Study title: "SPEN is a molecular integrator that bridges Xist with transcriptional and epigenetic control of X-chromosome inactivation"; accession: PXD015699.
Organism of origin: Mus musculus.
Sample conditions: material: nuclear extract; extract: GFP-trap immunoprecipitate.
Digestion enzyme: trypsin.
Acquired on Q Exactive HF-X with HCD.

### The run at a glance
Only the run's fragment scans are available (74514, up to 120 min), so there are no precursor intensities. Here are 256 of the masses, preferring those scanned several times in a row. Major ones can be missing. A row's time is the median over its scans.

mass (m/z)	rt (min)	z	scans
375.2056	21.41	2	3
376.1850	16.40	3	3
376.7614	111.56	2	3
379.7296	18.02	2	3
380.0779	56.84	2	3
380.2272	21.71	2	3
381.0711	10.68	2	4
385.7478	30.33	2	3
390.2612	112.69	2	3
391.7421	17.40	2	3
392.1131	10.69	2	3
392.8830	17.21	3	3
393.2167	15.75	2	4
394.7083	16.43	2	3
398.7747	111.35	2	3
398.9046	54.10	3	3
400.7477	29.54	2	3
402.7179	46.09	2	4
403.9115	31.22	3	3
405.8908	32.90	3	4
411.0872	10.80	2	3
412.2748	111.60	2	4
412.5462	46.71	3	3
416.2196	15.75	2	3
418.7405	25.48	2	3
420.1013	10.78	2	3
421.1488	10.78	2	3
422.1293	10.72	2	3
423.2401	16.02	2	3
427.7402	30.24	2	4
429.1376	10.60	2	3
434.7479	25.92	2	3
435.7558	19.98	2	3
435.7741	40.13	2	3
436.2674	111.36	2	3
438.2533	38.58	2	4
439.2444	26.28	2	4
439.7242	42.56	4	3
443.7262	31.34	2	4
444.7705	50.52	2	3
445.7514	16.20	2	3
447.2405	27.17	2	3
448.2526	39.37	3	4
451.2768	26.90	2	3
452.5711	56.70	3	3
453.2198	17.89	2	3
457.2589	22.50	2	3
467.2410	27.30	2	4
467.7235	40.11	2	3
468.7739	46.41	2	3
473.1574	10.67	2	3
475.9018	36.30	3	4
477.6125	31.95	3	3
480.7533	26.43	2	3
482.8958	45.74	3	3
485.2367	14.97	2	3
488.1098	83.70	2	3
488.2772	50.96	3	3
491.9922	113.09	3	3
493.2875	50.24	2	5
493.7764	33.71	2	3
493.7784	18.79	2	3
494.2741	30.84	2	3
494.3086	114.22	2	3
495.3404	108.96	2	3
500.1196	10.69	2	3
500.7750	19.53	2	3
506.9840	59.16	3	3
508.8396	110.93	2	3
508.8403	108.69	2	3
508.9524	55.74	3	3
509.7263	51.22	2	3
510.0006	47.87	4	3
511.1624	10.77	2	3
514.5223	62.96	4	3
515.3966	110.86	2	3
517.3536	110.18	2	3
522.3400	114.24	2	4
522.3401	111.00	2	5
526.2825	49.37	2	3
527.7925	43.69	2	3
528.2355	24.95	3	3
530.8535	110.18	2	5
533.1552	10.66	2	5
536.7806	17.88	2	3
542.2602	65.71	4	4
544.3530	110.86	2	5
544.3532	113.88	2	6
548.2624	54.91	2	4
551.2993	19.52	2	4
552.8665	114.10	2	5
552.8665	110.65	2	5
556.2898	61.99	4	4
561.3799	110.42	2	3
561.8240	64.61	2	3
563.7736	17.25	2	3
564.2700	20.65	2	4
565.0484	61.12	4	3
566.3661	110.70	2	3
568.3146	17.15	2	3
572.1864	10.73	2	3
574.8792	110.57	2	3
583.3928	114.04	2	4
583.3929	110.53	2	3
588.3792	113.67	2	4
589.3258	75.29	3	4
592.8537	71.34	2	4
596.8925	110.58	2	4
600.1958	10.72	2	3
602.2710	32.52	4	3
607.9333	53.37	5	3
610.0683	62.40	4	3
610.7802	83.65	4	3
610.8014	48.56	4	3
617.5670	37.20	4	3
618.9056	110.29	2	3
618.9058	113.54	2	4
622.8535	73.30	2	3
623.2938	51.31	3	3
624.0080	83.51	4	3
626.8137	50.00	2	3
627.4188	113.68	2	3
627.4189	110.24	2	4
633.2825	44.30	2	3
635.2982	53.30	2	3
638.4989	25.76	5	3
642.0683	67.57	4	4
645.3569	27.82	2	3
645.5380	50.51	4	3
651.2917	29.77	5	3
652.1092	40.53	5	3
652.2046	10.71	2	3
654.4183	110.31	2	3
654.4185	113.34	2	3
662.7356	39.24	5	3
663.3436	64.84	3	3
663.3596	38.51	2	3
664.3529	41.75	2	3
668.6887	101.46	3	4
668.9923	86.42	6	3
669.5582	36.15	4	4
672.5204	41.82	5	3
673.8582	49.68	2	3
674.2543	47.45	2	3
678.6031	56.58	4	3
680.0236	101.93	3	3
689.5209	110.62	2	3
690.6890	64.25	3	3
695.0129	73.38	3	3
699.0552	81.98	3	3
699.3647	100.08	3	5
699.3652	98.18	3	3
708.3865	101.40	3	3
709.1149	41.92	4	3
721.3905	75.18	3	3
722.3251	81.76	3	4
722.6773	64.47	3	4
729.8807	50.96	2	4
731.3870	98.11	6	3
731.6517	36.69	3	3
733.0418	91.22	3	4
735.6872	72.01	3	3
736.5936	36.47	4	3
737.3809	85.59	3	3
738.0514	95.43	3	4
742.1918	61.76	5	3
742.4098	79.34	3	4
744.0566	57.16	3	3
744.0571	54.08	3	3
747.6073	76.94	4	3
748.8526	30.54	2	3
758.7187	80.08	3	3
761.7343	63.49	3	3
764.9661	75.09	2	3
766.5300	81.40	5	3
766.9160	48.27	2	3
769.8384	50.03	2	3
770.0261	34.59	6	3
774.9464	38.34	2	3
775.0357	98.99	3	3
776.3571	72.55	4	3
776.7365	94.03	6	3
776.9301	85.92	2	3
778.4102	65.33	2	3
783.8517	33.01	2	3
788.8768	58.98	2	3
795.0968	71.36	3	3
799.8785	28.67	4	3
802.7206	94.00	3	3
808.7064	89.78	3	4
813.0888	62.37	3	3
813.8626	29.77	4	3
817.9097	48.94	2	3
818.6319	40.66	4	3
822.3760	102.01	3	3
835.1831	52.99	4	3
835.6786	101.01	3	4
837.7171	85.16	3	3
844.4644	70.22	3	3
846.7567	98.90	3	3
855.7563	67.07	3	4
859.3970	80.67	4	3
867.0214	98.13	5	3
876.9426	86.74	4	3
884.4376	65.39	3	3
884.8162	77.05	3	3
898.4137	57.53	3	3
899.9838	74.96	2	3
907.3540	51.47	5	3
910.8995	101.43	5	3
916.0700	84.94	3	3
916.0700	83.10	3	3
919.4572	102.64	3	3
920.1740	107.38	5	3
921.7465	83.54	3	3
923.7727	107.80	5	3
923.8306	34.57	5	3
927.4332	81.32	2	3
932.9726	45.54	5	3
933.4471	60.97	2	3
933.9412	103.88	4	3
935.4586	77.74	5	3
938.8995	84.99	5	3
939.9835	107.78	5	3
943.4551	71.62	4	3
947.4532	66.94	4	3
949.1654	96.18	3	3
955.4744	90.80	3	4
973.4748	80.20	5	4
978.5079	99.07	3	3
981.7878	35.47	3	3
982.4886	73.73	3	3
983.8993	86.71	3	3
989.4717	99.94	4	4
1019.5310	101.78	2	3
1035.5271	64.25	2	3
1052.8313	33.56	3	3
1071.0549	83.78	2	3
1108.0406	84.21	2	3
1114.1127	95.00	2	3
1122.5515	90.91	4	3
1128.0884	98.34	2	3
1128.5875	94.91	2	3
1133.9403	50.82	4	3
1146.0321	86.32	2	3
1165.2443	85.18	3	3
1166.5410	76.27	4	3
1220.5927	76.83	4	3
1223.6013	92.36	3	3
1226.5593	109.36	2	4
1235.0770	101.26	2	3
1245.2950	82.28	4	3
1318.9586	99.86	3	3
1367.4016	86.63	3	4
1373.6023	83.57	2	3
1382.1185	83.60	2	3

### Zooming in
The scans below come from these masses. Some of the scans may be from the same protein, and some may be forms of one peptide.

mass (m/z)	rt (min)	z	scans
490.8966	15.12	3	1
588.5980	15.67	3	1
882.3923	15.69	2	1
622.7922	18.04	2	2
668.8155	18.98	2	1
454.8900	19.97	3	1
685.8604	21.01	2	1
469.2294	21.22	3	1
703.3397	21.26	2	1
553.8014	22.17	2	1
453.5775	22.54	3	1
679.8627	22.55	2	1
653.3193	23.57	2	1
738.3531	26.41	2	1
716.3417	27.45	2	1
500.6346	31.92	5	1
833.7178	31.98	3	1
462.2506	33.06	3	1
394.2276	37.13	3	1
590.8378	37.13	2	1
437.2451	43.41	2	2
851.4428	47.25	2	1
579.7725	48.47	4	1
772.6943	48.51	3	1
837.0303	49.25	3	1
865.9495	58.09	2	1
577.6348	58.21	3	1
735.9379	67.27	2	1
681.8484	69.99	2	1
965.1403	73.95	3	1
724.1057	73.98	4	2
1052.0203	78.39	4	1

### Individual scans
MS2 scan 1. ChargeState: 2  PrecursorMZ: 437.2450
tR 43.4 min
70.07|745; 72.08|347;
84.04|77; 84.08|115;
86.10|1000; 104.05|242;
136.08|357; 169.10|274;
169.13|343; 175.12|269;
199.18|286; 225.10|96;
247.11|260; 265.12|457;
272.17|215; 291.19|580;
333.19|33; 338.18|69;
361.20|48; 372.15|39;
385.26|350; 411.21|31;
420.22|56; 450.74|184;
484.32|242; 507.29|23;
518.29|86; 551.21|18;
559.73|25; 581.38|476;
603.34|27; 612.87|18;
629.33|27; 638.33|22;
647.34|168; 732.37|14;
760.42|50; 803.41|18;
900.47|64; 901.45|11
Match: EYPVLPR, 0.99
Source protein: BCLAF1 and THRAP3 family member 3 (Bclaf3, A2AG58)
Peak identities: 70.07 -> immonium P, 72.08 -> immonium V, 84.04 -> immonium E-H2O, 86.10 -> immonium L/I, 136.08 -> immonium Y, 175.12 -> y1, 265.12 -> a2, 272.17 -> y2, 291.19 -> y5 2+, 372.15 -> b3-H2O, 385.26 -> y3, 484.32 -> y4, 581.38 -> y5

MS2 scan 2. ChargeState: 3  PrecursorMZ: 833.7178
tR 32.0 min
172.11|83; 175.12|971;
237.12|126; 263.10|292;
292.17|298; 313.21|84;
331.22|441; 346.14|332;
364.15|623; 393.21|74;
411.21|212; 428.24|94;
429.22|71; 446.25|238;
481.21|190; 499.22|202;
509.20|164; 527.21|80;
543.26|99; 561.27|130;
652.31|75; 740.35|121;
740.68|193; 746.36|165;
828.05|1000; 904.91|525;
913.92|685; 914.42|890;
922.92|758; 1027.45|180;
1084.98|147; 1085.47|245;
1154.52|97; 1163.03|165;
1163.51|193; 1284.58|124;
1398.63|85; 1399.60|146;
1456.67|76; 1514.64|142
Match: FDTYKPHQEYFPGRGDDDRR, 0.90
Source protein: BCLAF1 and THRAP3 family member 3 (Bclaf3, A2AG58)
Peak identities: 175.12 -> y1, 263.10 -> b2, 292.17 -> internal YK, 313.21 -> y2-H2O, 331.22 -> y2, 346.14 -> b3-H2O, 364.15 -> b3, 393.21 -> internal TYK, 428.24 -> y3-H2O, 429.22 -> y3-NH3, 446.25 -> y3, 499.22 -> a4, 509.20 -> b4-H2O, 527.21 -> b4, 543.26 -> y4-H2O, 561.27 -> y4, 746.36 -> y18 3+, 828.05 -> prec-NH3 3+, 913.92 -> y15-H2O 2+, 914.42 -> y15-NH3 2+, 922.92 -> y15 2+, 1027.45 -> b17 2+, 1084.98 -> b18 2+, 1085.47 -> b18 2+ isotope, 1163.03 -> b19 2+

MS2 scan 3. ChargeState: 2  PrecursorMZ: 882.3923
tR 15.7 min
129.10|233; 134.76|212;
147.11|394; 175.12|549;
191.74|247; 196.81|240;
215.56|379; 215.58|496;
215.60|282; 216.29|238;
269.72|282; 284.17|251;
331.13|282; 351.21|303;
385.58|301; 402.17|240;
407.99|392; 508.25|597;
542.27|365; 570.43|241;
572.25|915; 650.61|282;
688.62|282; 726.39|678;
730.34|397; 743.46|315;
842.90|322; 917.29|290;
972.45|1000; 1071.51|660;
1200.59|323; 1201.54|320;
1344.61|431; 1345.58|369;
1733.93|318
Match: SSSSAGSEVGGQSTGSNHK, 0.90
Source protein: Trinucleotide repeat-containing gene 6B protein (Tnrc6b, Q8BKI2)
Peak identities: 129.10 -> y1-H2O, 147.11 -> y1, 284.17 -> y2, 331.13 -> b4-H2O, 402.17 -> b5-H2O, 542.27 -> y5, 730.34 -> y7, 972.45 -> y10, 1071.51 -> y11, 1344.61 -> y14

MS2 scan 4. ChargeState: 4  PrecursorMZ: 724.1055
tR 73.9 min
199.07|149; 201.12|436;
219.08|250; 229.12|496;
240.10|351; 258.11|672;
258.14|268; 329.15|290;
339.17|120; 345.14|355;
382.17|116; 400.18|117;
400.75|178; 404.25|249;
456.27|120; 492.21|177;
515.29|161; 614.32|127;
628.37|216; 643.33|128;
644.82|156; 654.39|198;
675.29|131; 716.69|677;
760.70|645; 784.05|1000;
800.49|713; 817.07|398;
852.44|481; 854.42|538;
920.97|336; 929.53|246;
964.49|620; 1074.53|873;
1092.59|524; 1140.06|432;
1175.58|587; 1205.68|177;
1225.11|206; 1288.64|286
Match: IDMSLDDFQNKYTMVYEPDKTLVK, 0.60
Source protein: BCLAF1 and THRAP3 family member 3 (Bclaf3, A2AG58), if the peptide is right
Peak identities: 201.12 -> a2, 229.12 -> b2, 400.75 -> y7 2+, 456.27 -> y8-H2O 2+, 654.39 -> internal PDKTLV, 675.29 -> b6, 800.49 -> y7, 929.53 -> y8, 1092.59 -> y9

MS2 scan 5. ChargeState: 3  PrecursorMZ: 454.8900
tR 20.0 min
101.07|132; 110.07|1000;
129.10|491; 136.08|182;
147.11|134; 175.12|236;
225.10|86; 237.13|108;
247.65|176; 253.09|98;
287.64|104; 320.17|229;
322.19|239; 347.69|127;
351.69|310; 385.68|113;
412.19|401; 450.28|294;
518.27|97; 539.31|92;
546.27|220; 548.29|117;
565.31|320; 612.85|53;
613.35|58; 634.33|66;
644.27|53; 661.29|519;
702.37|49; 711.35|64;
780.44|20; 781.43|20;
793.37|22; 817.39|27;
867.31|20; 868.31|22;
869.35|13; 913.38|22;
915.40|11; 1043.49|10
Match: RYPEDHDFRK, 0.99
Source protein: BCLAF1 and THRAP3 family member 3 (Bclaf3, A2AG58)
Peak identities: 110.07 -> immonium H, 129.10 -> y1-H2O, 136.08 -> immonium Y, 147.11 -> y1, 225.10 -> internal DH-CO, 253.09 -> internal DH, 320.17 -> b2, 351.69 -> y5 2+, 450.28 -> y3, 518.27 -> a4, 546.27 -> b4, 565.31 -> y4, 644.27 -> b5-NH3, 661.29 -> b5, 702.37 -> y5, 817.39 -> y6, 913.38 -> b7, 1043.49 -> y8

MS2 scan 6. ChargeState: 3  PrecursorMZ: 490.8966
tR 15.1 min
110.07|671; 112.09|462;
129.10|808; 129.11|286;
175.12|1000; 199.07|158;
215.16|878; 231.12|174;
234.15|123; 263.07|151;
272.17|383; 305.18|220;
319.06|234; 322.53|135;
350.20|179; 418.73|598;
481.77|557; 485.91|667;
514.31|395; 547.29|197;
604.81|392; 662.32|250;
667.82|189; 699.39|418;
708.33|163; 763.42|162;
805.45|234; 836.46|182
Match: M[+15.9949]DDEKHGQNKPR, 0.99
Source protein: BCLAF1 and THRAP3 family member 3 (Bclaf3, A2AG58)
Peak identities: 110.07 -> immonium H, 112.09 -> immonium R-NH3, 129.11 -> immonium R, 175.12 -> y1, 199.07 -> b2-CH4SO, 263.07 -> b2, 272.17 -> y2, 350.20 -> y6 2+, 418.73 -> y7 2+, 514.31 -> y4, 547.29 -> y9 2+, 604.81 -> y10 2+, 662.32 -> y11 2+, 699.39 -> y6, 836.46 -> y7

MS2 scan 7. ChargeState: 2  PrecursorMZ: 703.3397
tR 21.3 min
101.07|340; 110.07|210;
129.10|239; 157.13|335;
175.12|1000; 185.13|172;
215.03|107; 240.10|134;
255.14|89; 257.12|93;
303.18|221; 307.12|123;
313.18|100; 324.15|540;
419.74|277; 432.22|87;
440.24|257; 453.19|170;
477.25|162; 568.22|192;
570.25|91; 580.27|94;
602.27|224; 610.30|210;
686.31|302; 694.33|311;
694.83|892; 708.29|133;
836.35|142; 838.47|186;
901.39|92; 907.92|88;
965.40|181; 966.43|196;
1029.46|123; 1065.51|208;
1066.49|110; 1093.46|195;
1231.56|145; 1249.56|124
Match: WHEDELRHQR, 0.99
Source protein: BCLAF1 and THRAP3 family member 3 (Bclaf3, A2AG58)
Peak identities: 101.07 -> immonium Q, 110.07 -> immonium H, 175.12 -> y1, 303.18 -> y2, 324.15 -> b2, 419.74 -> y6 2+, 440.24 -> y3, 453.19 -> b3, 477.25 -> y7 2+, 568.22 -> b4, 610.30 -> y9 2+, 694.33 -> prec-H2O 2+, 694.83 -> prec-NH3 2+, 838.47 -> y6, 1065.51 -> y8-NH3, 1231.56 -> b9

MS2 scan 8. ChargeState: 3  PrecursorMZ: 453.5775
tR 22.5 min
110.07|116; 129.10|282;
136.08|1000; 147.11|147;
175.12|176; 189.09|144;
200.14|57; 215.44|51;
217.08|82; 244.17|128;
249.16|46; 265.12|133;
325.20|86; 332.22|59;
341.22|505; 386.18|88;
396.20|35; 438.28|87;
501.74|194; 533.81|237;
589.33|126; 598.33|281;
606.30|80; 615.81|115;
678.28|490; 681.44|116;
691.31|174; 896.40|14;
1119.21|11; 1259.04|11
Match: YENRDPARIPK, 0.99
Source protein: BCLAF1 and THRAP3 family member 3 (Bclaf3, A2AG58)
Peak identities: 129.10 -> y1-H2O, 136.08 -> immonium Y, 147.11 -> y1, 244.17 -> y2, 265.12 -> a2, 325.20 -> internal PAR, 341.22 -> y6 2+, 386.18 -> internal NRD, 438.28 -> internal PARI, 501.74 -> b8 2+, 533.81 -> y9 2+, 589.33 -> y10-H2O 2+, 598.33 -> y10 2+, 678.28 -> b5, 681.44 -> y6

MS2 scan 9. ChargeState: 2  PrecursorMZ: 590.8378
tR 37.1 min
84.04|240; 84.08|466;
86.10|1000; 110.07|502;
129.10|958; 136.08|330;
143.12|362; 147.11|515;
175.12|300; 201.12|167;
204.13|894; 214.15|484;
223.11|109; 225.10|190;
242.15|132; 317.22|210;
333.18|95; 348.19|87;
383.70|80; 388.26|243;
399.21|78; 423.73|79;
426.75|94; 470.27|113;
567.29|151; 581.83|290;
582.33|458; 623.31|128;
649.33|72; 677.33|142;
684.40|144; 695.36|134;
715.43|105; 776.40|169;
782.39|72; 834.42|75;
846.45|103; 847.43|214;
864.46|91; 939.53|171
Match: QISHDLVAIGK, 0.99
Source protein: BCLAF1 and THRAP3 family member 3 (Bclaf3, A2AG58)
Peak identities: 84.04 -> immonium Q-NH3, 84.08 -> immonium K-NH3, 86.10 -> immonium L/I, 110.07 -> immonium H, 129.10 -> y1-H2O, 147.11 -> y1, 201.12 -> internal IS, 204.13 -> y2, 214.15 -> a2, 225.10 -> internal SH, 242.15 -> b2, 317.22 -> y3, 388.26 -> y4, 423.73 -> b8-H2O 2+, 426.75 -> y8 2+, 470.27 -> y9 2+, 581.83 -> prec-H2O 2+, 582.33 -> prec-NH3 2+, 677.33 -> b6-NH3, 715.43 -> y7, 776.40 -> b7-NH3, 846.45 -> b8-H2O, 847.43 -> b8-NH3, 864.46 -> b8, 939.53 -> y9

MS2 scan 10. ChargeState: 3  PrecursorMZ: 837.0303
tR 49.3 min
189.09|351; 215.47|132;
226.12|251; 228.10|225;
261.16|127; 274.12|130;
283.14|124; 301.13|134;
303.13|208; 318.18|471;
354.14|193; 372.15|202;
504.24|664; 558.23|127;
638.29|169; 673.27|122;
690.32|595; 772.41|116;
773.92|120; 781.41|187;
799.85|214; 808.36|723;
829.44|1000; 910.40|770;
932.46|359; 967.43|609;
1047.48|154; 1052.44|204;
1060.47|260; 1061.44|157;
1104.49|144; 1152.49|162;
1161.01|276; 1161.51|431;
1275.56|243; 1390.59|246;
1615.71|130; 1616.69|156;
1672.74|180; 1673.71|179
Match: STGGSWNFGPQDNNDNKWGEGNK, 0.99
Source protein: Trinucleotide repeat-containing gene 6B protein (Tnrc6b, Q8BKI2)
Peak identities: 189.09 -> b2, 226.12 -> internal PQ, 228.10 -> b3-H2O, 261.16 -> y2, 274.12 -> internal SW, 283.14 -> internal GPQ, 303.13 -> b4, 318.18 -> y3, 372.15 -> b5-H2O, 504.24 -> y5, 558.23 -> b6-H2O, 638.29 -> y11 2+, 673.27 -> b7-NH3, 690.32 -> y6, 799.85 -> y14-NH3 2+, 808.36 -> y14 2+, 932.46 -> y8, 967.43 -> y17 2+, 1047.48 -> y9, 1060.47 -> y18 2+, 1152.49 -> y21-NH3 2+, 1161.01 -> y21 2+, 1161.51 -> y21 2+ isotope, 1275.56 -> y11, 1390.59 -> y12, 1615.71 -> y14, 1672.74 -> y15

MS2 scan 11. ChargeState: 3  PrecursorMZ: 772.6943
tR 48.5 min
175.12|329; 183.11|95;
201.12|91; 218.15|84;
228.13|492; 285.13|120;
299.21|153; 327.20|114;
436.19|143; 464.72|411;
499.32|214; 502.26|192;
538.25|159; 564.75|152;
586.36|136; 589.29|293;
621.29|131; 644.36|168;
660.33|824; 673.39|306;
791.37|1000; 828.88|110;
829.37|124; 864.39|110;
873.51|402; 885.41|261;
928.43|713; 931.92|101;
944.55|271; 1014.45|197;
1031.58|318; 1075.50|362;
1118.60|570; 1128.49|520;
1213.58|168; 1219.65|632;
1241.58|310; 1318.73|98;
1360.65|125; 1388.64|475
Match: ERLQNEDENIFHMASPTER, 0.99
Source protein: BCLAF1 and THRAP3 family member 3 (Bclaf3, A2AG58)
Peak identities: 175.12 -> y1, 228.13 -> internal NI, 285.13 -> internal FH, 464.72 -> y8 2+, 502.26 -> y4, 538.25 -> y9 2+, 564.75 -> b9 2+, 589.29 -> y5, 621.29 -> b10 2+, 660.33 -> y6, 791.37 -> y7, 828.88 -> b13 2+, 829.37 -> y14-H2O 2+, 864.39 -> b14 2+, 885.41 -> b7, 928.43 -> y8, 1014.45 -> b8, 1075.50 -> y9, 1128.49 -> b9, 1213.58 -> a10, 1241.58 -> b10, 1360.65 -> a11, 1388.64 -> b11

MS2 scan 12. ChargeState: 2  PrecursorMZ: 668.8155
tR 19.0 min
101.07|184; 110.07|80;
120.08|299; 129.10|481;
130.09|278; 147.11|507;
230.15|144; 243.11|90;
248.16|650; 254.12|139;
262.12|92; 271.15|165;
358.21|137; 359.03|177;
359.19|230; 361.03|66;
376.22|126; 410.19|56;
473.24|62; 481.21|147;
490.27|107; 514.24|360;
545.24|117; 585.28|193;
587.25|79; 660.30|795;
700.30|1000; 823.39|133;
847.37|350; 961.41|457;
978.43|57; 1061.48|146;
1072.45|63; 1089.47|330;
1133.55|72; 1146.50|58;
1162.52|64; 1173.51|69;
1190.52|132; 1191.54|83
Match: NRQDADFNQTK, 0.99
Source protein: BCLAF1 and THRAP3 family member 3 (Bclaf3, A2AG58)
Peak identities: 101.07 -> immonium Q, 120.08 -> immonium F, 129.10 -> y1-H2O, 130.09 -> y1-NH3, 147.11 -> y1, 230.15 -> y2-H2O, 243.11 -> internal NQ, 248.16 -> y2, 254.12 -> b2-NH3, 262.12 -> internal FN, 271.15 -> b2, 358.21 -> y3-H2O, 359.19 -> y3-NH3, 376.22 -> y3, 473.24 -> y4-NH3, 481.21 -> b8 2+, 490.27 -> y4, 514.24 -> b4, 545.24 -> b9 2+, 585.28 -> b5, 587.25 -> b10-NH3 2+, 660.30 -> prec-NH3 2+, 700.30 -> b6, 823.39 -> y7, 847.37 -> b7, 961.41 -> b8, 1061.48 -> a9, 1072.45 -> b9-NH3, 1089.47 -> b9, 1162.52 -> a10, 1190.52 -> b10

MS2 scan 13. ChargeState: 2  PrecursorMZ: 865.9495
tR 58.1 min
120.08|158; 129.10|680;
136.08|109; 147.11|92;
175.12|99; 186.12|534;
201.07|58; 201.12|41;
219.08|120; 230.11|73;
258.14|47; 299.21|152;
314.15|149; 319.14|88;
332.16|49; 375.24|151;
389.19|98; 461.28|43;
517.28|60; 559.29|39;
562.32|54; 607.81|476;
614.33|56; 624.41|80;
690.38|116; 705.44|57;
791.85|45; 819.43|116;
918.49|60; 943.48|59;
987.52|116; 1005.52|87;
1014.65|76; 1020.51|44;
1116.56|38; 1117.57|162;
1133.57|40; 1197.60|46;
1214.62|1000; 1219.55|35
Match: MSLGKPPQMSLADSLR, 0.99
Source protein: BCLAF1 and THRAP3 family member 3 (Bclaf3, A2AG58)
Peak identities: 175.12 -> y1, 186.12 -> internal GK, 201.07 -> b2-H2O, 201.12 -> internal SL, 219.08 -> b2, 258.14 -> internal SLG, 299.21 -> internal LGK, 314.15 -> b3-H2O, 332.16 -> b3, 375.24 -> y3, 389.19 -> b4, 517.28 -> b5, 559.29 -> y10 2+, 607.81 -> y11 2+, 614.33 -> b6, 1020.51 -> y9, 1117.57 -> y10, 1197.60 -> y11-NH3, 1214.62 -> y11

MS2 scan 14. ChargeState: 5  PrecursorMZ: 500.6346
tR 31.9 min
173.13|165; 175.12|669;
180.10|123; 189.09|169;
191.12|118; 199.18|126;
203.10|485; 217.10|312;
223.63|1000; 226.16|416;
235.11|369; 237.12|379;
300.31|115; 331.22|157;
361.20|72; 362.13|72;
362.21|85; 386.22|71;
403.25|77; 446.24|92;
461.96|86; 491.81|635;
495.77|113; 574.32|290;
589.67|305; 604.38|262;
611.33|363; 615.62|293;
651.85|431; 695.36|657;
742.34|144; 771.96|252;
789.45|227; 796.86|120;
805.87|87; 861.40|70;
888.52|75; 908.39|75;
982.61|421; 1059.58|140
Same neutral mass as scan 2, in a different charge state and at about the same time. The peaks in common include that scan's y1, y2 and y3.
Match: FDTYKPHQEYFPGRGDDDRR, 0.90
Source protein: BCLAF1 and THRAP3 family member 3 (Bclaf3, A2AG58)
Peak identities: 175.12 -> y1, 223.63 -> y3 2+, 331.22 -> y2, 446.24 -> y3, 615.62 -> y15 3+, 796.86 -> b13-H2O 2+, 805.87 -> b13 2+

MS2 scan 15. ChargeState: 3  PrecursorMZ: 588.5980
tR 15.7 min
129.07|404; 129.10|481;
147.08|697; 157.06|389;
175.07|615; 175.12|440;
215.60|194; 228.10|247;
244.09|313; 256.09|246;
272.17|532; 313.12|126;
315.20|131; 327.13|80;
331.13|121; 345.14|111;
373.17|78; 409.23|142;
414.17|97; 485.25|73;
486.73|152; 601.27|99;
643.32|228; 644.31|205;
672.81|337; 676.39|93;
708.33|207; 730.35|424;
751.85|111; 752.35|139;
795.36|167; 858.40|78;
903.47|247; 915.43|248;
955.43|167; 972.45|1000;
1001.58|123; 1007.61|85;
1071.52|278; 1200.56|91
The same neutral mass as scan 3, in a different charge state and at about the same time. Shared peaks include scan 3's y7, y10 and y11.
Match: SSSSAGSEVGGQSTGSNHK, 0.99
Source protein: Trinucleotide repeat-containing gene 6B protein (Tnrc6b, Q8BKI2)
Peak identities: 129.07 -> internal AG, 129.10 -> y1-H2O, 147.08 -> a2, 157.06 -> b2-H2O, 175.07 -> b2, 244.09 -> b3-H2O, 331.13 -> b4-H2O, 345.14 -> internal AGSE, 373.17 -> internal GSEV, 485.25 -> y4, 486.73 -> y10 2+, 643.32 -> y6, 644.31 -> y13 2+, 672.81 -> y14 2+, 708.33 -> y15 2+, 730.35 -> y7, 751.85 -> y16 2+, 752.35 -> y16 2+ isotope, 795.36 -> y17 2+, 858.40 -> y8, 915.43 -> y9, 955.43 -> y10-NH3, 972.45 -> y10, 1071.52 -> y11, 1200.56 -> y12

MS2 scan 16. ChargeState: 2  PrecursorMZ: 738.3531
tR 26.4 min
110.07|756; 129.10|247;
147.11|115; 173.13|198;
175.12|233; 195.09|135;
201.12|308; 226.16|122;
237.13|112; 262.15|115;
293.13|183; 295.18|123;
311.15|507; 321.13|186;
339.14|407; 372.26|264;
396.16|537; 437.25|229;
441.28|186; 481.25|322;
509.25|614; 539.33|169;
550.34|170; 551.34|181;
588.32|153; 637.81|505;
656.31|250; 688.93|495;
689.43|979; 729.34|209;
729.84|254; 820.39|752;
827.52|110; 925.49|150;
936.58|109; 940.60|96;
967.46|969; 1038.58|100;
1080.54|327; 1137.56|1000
Match: GGSHGLFGNSTAQSR, 0.99
Source protein: Trinucleotide repeat-containing gene 6B protein (Tnrc6b, Q8BKI2)
Peak identities: 110.07 -> immonium H, 175.12 -> y1, 195.09 -> internal HG, 262.15 -> y2, 311.15 -> a4, 321.13 -> b4-H2O, 339.14 -> b4, 396.16 -> b5, 481.25 -> a6, 509.25 -> b6, 637.81 -> y12 2+, 656.31 -> b7, 729.84 -> prec-NH3 2+, 820.39 -> y8, 967.46 -> y9, 1080.54 -> y10, 1137.56 -> y11

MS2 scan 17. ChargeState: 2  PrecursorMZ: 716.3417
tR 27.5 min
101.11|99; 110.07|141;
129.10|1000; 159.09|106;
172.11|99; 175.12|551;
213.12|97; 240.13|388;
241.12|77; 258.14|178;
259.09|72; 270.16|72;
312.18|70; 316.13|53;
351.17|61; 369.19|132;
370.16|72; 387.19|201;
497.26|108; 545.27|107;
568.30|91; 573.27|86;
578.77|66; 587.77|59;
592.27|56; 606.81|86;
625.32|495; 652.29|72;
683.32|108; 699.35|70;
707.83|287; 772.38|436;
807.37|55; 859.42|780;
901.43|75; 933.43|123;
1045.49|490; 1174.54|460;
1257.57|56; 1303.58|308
Match: KEEWSFGAQGHR, 0.99
Source protein: BCLAF1 and THRAP3 family member 3 (Bclaf3, A2AG58)
Peak identities: 101.11 -> a1, 110.07 -> immonium H, 159.09 -> immonium W, 175.12 -> y1, 240.13 -> b2-H2O, 241.12 -> b2-NH3, 258.14 -> b2, 259.09 -> internal EE, 312.18 -> y2, 316.13 -> internal EW, 370.16 -> b3-NH3, 387.19 -> b3, 497.26 -> y4, 545.27 -> a4, 568.30 -> y5, 573.27 -> b4, 578.77 -> y10-H2O 2+, 587.77 -> y10 2+, 625.32 -> y6, 652.29 -> y11 2+, 707.83 -> prec-NH3 2+, 772.38 -> y7, 807.37 -> b6, 859.42 -> y8, 1045.49 -> y9, 1174.54 -> y10, 1257.57 -> b11, 1303.58 -> y11

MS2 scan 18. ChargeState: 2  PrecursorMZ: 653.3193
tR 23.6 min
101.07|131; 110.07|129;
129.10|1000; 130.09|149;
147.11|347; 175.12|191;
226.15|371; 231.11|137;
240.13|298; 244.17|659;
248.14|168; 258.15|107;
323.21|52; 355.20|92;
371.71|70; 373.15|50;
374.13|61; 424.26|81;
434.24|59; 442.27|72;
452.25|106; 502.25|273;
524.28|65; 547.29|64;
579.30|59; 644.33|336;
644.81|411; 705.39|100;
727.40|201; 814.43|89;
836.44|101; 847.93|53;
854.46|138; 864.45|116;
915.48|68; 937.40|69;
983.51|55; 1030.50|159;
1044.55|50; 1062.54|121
Match: QFDTSPKPEEK, 0.99
Source protein: BCLAF1 and THRAP3 family member 3 (Bclaf3, A2AG58)
Peak identities: 101.07 -> a1, 129.10 -> y1-H2O, 130.09 -> y1-NH3, 147.11 -> y1, 248.14 -> a2, 258.15 -> y2-H2O, 323.21 -> internal PKP, 355.20 -> y6-H2O 2+, 373.15 -> b3-H2O, 374.13 -> b3-NH3, 452.25 -> internal PKPE, 502.25 -> y4, 644.81 -> prec-NH3 2+, 727.40 -> y6, 814.43 -> y7, 915.48 -> y8, 1030.50 -> y9

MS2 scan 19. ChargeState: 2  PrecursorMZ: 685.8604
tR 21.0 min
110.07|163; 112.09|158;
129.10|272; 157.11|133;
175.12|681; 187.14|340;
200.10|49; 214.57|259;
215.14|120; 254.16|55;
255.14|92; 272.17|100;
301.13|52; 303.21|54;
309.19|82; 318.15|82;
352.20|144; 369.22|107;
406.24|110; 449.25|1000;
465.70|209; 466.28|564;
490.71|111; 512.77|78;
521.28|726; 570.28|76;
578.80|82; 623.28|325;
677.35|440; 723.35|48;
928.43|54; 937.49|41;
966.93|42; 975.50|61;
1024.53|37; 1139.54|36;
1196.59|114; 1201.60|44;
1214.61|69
Match: RETKPESDRPR, 0.50; else RTLDSSGTQHLR, 0.05
Source protein: Glutaredoxin domain-containing cysteine-rich protein 1 (Grxcr1, Q50H32), if the peptide is right
Peak identities for the first candidate: 112.09 -> immonium R-NH3, 157.11 -> y1-H2O, 175.12 -> y1, 254.16 -> y2-H2O, 255.14 -> y2-NH3, 272.17 -> y2, 677.35 -> prec-NH3 2+, 1196.59 -> b10, 1214.61 -> y10

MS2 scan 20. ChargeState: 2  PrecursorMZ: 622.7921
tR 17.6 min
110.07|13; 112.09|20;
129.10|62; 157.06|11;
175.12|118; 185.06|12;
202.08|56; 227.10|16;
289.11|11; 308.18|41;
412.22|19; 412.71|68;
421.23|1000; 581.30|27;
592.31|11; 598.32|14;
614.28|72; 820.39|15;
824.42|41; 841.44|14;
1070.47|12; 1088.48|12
Match: SNSDPEFHRR, 0.90
Source protein: BCLAF1 and THRAP3 family member 3 (Bclaf3, A2AG58)
Peak identities: 110.07 -> immonium H, 112.09 -> immonium R-NH3, 175.12 -> y1, 185.06 -> b2-NH3, 202.08 -> b2, 227.10 -> internal PE, 289.11 -> b3, 412.22 -> y6-H2O 2+, 412.71 -> y6-NH3 2+, 421.23 -> y6 2+, 598.32 -> y4-NH3, 614.28 -> prec-NH3 2+, 824.42 -> y6-NH3, 841.44 -> y6, 1070.47 -> b9

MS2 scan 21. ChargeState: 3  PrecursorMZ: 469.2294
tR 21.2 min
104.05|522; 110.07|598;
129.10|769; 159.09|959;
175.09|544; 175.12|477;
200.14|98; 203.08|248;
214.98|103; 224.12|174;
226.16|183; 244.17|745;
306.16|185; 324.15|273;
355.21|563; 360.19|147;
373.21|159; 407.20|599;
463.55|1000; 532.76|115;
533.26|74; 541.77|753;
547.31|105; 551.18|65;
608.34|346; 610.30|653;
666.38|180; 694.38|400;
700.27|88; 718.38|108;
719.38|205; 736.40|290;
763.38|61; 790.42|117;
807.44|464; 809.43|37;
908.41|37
Same neutral mass as scan 7, at another charge and at about the same time. Shared peaks include scan 7's b2, y1 and y9 2+.
Match: WHEDELRHQR, 0.90
Source protein: BCLAF1 and THRAP3 family member 3 (Bclaf3, A2AG58)
Peak identities: 110.07 -> immonium H, 159.09 -> immonium W, 175.12 -> y1, 324.15 -> b2, 355.21 -> y5 2+, 407.20 -> y9 3+, 463.55 -> prec-NH3 3+, 532.76 -> y8-H2O 2+, 533.26 -> y8-NH3 2+, 541.77 -> y8 2+, 610.30 -> y9 2+

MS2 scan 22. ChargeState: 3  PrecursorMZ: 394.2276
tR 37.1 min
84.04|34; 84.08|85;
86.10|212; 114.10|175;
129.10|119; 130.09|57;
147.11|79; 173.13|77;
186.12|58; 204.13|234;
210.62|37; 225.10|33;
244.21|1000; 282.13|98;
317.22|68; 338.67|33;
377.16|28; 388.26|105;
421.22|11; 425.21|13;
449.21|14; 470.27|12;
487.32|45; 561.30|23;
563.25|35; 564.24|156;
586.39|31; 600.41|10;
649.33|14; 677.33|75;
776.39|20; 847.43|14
The same neutral mass as scan 9, at another charge and at about the same time. The peaks in common include scan 9's y1, y2, y3, y4 and y9 2+.
Match: QISHDLVAIGK, 0.99
Source protein: BCLAF1 and THRAP3 family member 3 (Bclaf3, A2AG58)
Peak identities: 84.04 -> immonium Q-NH3, 84.08 -> immonium K-NH3, 86.10 -> immonium L/I, 129.10 -> y1-H2O, 130.09 -> y1-NH3, 147.11 -> y1, 186.12 -> y2-H2O, 204.13 -> y2, 225.10 -> internal SH, 282.13 -> b5-H2O 2+, 317.22 -> y3, 338.67 -> b6-H2O 2+, 388.26 -> y4, 449.21 -> b4-NH3, 470.27 -> y9 2+, 487.32 -> y5, 563.25 -> b5-H2O, 564.24 -> b5-NH3, 600.41 -> y6, 677.33 -> b6-NH3, 776.39 -> b7-NH3, 847.43 -> b8-NH3

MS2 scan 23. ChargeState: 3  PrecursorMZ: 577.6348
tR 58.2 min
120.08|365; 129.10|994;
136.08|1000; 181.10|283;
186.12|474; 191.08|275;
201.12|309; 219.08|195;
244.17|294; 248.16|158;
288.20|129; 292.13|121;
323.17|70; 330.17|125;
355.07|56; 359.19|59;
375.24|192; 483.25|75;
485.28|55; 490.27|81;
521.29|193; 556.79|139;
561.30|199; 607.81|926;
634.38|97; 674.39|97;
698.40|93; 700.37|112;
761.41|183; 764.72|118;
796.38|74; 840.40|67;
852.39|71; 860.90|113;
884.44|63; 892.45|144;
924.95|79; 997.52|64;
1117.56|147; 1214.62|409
Same neutral mass as scan 13, in a different charge state and at about the same time. The peaks in common include that scan's b2, y3, y10, y11 and y11 2+.
Match: MSLGKPPQMSLADSLR, 0.99
Source protein: BCLAF1 and THRAP3 family member 3 (Bclaf3, A2AG58)
Peak identities: 191.08 -> a2, 219.08 -> b2, 288.20 -> y2, 323.17 -> internal PPQ, 375.24 -> y3, 490.27 -> y4, 561.30 -> y5, 607.81 -> y11 2+, 700.37 -> y13 2+, 761.41 -> y7, 892.45 -> y8, 1117.56 -> y10, 1214.62 -> y11

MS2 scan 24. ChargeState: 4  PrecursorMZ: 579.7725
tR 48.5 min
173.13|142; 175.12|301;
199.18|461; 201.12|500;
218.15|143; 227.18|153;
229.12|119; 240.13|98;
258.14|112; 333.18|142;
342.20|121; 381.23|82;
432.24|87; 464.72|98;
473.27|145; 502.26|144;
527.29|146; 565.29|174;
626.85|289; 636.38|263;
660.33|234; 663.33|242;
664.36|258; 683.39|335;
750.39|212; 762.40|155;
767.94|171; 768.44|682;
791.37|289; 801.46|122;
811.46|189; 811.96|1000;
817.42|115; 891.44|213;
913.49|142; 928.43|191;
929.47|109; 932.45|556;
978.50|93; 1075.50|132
Same neutral mass as scan 11, in a different charge state and at about the same time. Shared peaks include that scan's y1, y4, y6, y7, y8, y8 2+ and y9.
Match: ERLQNEDENIFHMASPTER, 0.90
Source protein: BCLAF1 and THRAP3 family member 3 (Bclaf3, A2AG58)
Peak identities: 175.12 -> y1, 381.23 -> b3-H2O, 464.72 -> y8 2+, 502.26 -> y4, 527.29 -> b4, 660.33 -> y6, 791.37 -> y7, 928.43 -> y8, 1075.50 -> y9
Probable co-eluting peptide: RFVMEVEVDGQKFR (3+), giving 663.33 -> b5, 750.39 -> y6, 762.40 -> b6, 891.44 -> b7, 978.50 -> y8

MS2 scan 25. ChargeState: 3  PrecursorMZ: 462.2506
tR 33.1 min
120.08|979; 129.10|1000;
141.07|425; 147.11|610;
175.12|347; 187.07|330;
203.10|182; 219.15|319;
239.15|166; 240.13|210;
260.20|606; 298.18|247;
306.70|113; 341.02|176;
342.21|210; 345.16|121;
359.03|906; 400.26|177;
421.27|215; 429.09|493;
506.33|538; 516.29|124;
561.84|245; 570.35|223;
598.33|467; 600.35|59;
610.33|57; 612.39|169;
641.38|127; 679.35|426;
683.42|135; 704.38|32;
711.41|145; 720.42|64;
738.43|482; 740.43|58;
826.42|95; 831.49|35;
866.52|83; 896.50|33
Match: ADGFQKPPHFIK, 0.99
Source protein: BCLAF1 and THRAP3 family member 3 (Bclaf3, A2AG58)
Peak identities: 120.08 -> immonium F, 129.10 -> y1-H2O, 147.11 -> y1, 187.07 -> b2, 260.20 -> y2, 641.38 -> y5, 738.43 -> y6, 866.52 -> y7

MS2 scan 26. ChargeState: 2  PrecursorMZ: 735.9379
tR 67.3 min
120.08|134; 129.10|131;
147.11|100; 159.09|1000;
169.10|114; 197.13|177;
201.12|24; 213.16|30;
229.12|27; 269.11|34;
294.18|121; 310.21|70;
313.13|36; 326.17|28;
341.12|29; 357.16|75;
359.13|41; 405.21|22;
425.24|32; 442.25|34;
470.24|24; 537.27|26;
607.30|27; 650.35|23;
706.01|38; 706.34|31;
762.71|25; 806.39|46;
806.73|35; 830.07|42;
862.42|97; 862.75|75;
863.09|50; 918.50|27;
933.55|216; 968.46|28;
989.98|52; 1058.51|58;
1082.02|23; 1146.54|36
Match: VEPVIPAPSPVIPR, 0.90
Source protein: Transcription initiation factor TFIID subunit 3 (Taf3, Q5HZG4)
Peak identities: 201.12 -> a2, 229.12 -> b2, 326.17 -> b3, 425.24 -> b4, 933.55 -> y9

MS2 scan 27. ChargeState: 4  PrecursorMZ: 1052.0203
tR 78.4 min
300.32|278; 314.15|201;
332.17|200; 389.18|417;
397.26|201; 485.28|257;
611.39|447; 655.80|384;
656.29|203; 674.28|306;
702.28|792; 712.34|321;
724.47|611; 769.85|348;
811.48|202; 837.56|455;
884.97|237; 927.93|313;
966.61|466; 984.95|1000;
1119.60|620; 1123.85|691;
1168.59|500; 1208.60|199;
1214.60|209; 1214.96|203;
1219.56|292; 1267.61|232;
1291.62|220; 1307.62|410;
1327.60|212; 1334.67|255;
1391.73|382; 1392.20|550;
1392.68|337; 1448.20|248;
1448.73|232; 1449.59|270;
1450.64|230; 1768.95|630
Match: TSDNFHPVFQHLDSTQNPENKPTEEFAQEIITLIHK, 0.90
Source protein: BCLAF1 and THRAP3 family member 3 (Bclaf3, A2AG58)
Peak identities: 397.26 -> y3, 611.39 -> y5, 655.80 -> b11 2+, 702.28 -> b6, 712.34 -> b12 2+, 724.47 -> y6, 769.85 -> b13 2+, 837.56 -> y7, 884.97 -> y15 2+, 927.93 -> b16 2+, 966.61 -> y8, 984.95 -> b17 2+, 1168.59 -> y30 3+, 1768.95 -> y15

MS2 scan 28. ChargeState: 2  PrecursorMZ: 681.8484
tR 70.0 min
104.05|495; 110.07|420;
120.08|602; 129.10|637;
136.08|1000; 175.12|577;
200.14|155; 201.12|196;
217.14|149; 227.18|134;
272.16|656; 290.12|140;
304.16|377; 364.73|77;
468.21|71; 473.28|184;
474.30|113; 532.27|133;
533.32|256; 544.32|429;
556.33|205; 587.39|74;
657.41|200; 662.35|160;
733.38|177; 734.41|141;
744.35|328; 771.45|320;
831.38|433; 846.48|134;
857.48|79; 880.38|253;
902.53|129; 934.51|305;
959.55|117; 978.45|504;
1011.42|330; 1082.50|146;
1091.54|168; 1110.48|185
Match: TGLLFSPDIDER, 0.99
Source protein: Rho GTPase-activating protein 11A (Arhgap11a, Q80Y19)
Peak identities: 120.08 -> immonium F, 175.12 -> y1, 272.16 -> b3, 304.16 -> y2, 532.27 -> y4, 744.35 -> y6, 831.38 -> y7, 978.45 -> y8, 1091.54 -> y9
Probable co-eluting peptide: TGMILLAGEITSR (2+), giving 290.12 -> b3, 662.35 -> y6, 733.38 -> y7, 959.55 -> y9

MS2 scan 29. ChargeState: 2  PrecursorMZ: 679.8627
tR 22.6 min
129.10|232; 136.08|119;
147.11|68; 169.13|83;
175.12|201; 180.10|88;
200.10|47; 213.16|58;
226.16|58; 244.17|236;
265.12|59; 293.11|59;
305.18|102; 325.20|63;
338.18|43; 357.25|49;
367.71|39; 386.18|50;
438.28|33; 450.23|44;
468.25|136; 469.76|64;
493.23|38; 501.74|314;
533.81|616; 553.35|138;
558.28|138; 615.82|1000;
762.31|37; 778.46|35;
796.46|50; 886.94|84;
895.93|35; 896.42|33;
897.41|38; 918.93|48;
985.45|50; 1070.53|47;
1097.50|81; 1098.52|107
Same neutral mass as scan 8, at another charge and at about the same time. Recurring here: scan 8's b8 2+, y1, y2 and y9 2+.
Match: YENRDPARIPK, 0.99
Source protein: BCLAF1 and THRAP3 family member 3 (Bclaf3, A2AG58)
Peak identities: 129.10 -> y1-H2O, 136.08 -> immonium Y, 147.11 -> y1, 226.16 -> y2-H2O, 244.17 -> y2, 265.12 -> a2, 293.11 -> b2, 325.20 -> internal PAR, 357.25 -> y3, 386.18 -> internal NRD, 438.28 -> internal PARI, 493.23 -> b8-NH3 2+, 501.74 -> b8 2+, 533.81 -> y9 2+, 558.28 -> b9 2+, 778.46 -> y7-H2O, 796.46 -> y7, 985.45 -> b8-NH3

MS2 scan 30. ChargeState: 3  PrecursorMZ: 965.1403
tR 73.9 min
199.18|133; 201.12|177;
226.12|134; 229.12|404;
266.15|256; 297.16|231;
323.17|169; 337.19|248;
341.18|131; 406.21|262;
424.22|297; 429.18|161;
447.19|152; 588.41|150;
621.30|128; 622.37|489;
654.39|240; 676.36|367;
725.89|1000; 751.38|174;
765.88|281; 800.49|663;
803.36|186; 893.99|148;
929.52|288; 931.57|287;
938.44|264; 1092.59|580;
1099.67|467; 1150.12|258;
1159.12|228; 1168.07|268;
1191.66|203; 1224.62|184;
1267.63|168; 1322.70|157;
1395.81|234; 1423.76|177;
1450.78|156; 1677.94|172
Match: IDMSLDDFQNKYTMVYEPDKTLVK, 0.90
Source protein: BCLAF1 and THRAP3 family member 3 (Bclaf3, A2AG58)
Peak identities: 201.12 -> a2, 229.12 -> b2, 341.18 -> internal PDK, 406.21 -> internal NKY, 429.18 -> b4-H2O, 447.19 -> b4, 588.41 -> y5, 654.39 -> internal PDKTLV, 800.49 -> y7, 1092.59 -> y9, 1191.66 -> y10, 1267.63 -> y21 2+, 1322.70 -> y11, 1423.76 -> y12

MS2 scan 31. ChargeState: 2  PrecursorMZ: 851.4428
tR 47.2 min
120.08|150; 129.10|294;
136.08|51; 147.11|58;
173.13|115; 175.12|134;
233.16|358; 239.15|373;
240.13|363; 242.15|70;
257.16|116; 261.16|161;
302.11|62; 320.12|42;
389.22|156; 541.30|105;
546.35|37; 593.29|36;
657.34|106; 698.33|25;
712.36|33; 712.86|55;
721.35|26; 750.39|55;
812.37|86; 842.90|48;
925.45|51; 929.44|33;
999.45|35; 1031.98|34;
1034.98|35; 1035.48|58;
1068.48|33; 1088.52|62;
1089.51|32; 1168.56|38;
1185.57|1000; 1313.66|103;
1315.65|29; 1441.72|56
Match: FIQKPYINYTMQR, 0.99
Source protein: BCLAF1 and THRAP3 family member 3 (Bclaf3, A2AG58)
Peak identities: 120.08 -> immonium F, 136.08 -> immonium Y, 175.12 -> y1, 233.16 -> a2, 242.15 -> internal IQ, 257.16 -> internal QK, 261.16 -> b2, 389.22 -> b3, 593.29 -> y9 2+, 657.34 -> y10 2+, 698.33 -> y5, 712.36 -> y11-H2O 2+, 712.86 -> y11-NH3 2+, 812.37 -> y6, 925.45 -> y7, 1088.52 -> y8, 1185.57 -> y9, 1313.66 -> y10, 1441.72 -> y11

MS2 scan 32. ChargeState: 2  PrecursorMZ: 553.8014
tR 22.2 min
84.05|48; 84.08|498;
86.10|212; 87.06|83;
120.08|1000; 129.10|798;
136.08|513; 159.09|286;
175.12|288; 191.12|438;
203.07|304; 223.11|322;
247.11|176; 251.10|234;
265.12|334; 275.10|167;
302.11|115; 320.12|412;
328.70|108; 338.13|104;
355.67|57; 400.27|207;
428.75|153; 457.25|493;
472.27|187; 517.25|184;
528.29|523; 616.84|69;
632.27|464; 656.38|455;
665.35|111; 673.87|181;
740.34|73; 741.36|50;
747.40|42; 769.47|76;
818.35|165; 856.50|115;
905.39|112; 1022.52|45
Match: YSSIKAPANR, 0.99
Source protein: BCLAF1 and THRAP3 family member 3 (Bclaf3, A2AG58)
Peak identities: 84.08 -> immonium K-NH3, 86.10 -> immonium L/I, 87.06 -> immonium N, 136.08 -> immonium Y, 175.12 -> y1, 223.11 -> a2, 251.10 -> b2, 320.12 -> b3-H2O, 328.70 -> y6 2+, 338.13 -> b3, 428.75 -> y8 2+, 457.25 -> y4, 472.27 -> y9 2+, 528.29 -> y5, 656.38 -> y6, 747.40 -> b7, 769.47 -> y7, 856.50 -> y8
Probable co-eluting peptide: SDSWDNNNR (2+), giving 203.07 -> b2, 517.25 -> y4, 632.27 -> y5, 818.35 -> y6, 905.39 -> y7

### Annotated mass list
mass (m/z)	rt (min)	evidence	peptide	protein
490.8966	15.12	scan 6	M[+15.9949]DDEKHGQNKPR	Bclaf3
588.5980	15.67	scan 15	SSSSAGSEVGGQSTGSNHK	Tnrc6b
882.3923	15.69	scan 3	SSSSAGSEVGGQSTGSNHK	Tnrc6b
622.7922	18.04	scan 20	SNSDPEFHRR	Bclaf3
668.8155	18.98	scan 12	NRQDADFNQTK	Bclaf3
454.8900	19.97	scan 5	RYPEDHDFRK	Bclaf3
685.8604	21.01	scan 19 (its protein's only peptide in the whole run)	RETKPESDRPR (uncertain)	Grxcr1, if the peptide is right (rests on one peptide)
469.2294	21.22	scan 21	WHEDELRHQR	Bclaf3
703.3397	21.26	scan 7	WHEDELRHQR	Bclaf3
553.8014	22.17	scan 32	YSSIKAPANR	Bclaf3
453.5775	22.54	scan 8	YENRDPARIPK	Bclaf3
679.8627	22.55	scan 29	YENRDPARIPK	Bclaf3
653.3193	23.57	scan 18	QFDTSPKPEEK	Bclaf3
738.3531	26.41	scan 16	GGSHGLFGNSTAQSR	Tnrc6b
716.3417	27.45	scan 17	KEEWSFGAQGHR	Bclaf3
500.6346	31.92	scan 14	FDTYKPHQEYFPGRGDDDRR	Bclaf3
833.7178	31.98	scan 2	FDTYKPHQEYFPGRGDDDRR	Bclaf3
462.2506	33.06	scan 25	ADGFQKPPHFIK	Bclaf3
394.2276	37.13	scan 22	QISHDLVAIGK	Bclaf3
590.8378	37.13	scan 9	QISHDLVAIGK	Bclaf3
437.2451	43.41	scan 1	EYPVLPR	Bclaf3
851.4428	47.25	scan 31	FIQKPYINYTMQR	Bclaf3
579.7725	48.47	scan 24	ERLQNEDENIFHMASPTER	Bclaf3
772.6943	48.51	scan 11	ERLQNEDENIFHMASPTER	Bclaf3
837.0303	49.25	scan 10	STGGSWNFGPQDNNDNKWGEGNK	Tnrc6b
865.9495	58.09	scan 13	MSLGKPPQMSLADSLR	Bclaf3
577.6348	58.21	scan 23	MSLGKPPQMSLADSLR	Bclaf3
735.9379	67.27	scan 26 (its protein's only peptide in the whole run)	VEPVIPAPSPVIPR	Taf3 (rests on one peptide)
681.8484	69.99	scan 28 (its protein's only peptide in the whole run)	TGLLFSPDIDER	Arhgap11a (rests on one peptide)
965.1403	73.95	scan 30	IDMSLDDFQNKYTMVYEPDKTLVK	Bclaf3
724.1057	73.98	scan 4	IDMSLDDFQNKYTMVYEPDKTLVK (uncertain)	Bclaf3, if the peptide is right
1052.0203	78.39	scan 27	TSDNFHPVFQHLDSTQNPENKPTEEFAQEIITLIHK	Bclaf3

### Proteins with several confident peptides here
- Scans 1, 2, 5, 6, 7, 8, 9, 11, 12, 13, 14, 17, 18, 20, 21, 22, 23, 24, 25, 27, 29, 30, 31 and 32: 18 peptides of BCLAF1 and THRAP3 family member 3 (Bclaf3, A2AG58). These scans cover residues 51-62, 89-108, 167-182, 187-196, 222-231, 245-255, 269-280, 329-338, 406-416, 449-495, 517-561, 578-596, 611-622, 628-640 and 718-724 of its 752 residues. Scan 4 may belong here too.
- Scans 3, 10, 15 and 16: 3 peptides of Trinucleotide repeat-containing gene 6B protein (Tnrc6b, Q8BKI2). These scans cover residues 516-538, 598-616 and 1168-1182 of its 1810 residues.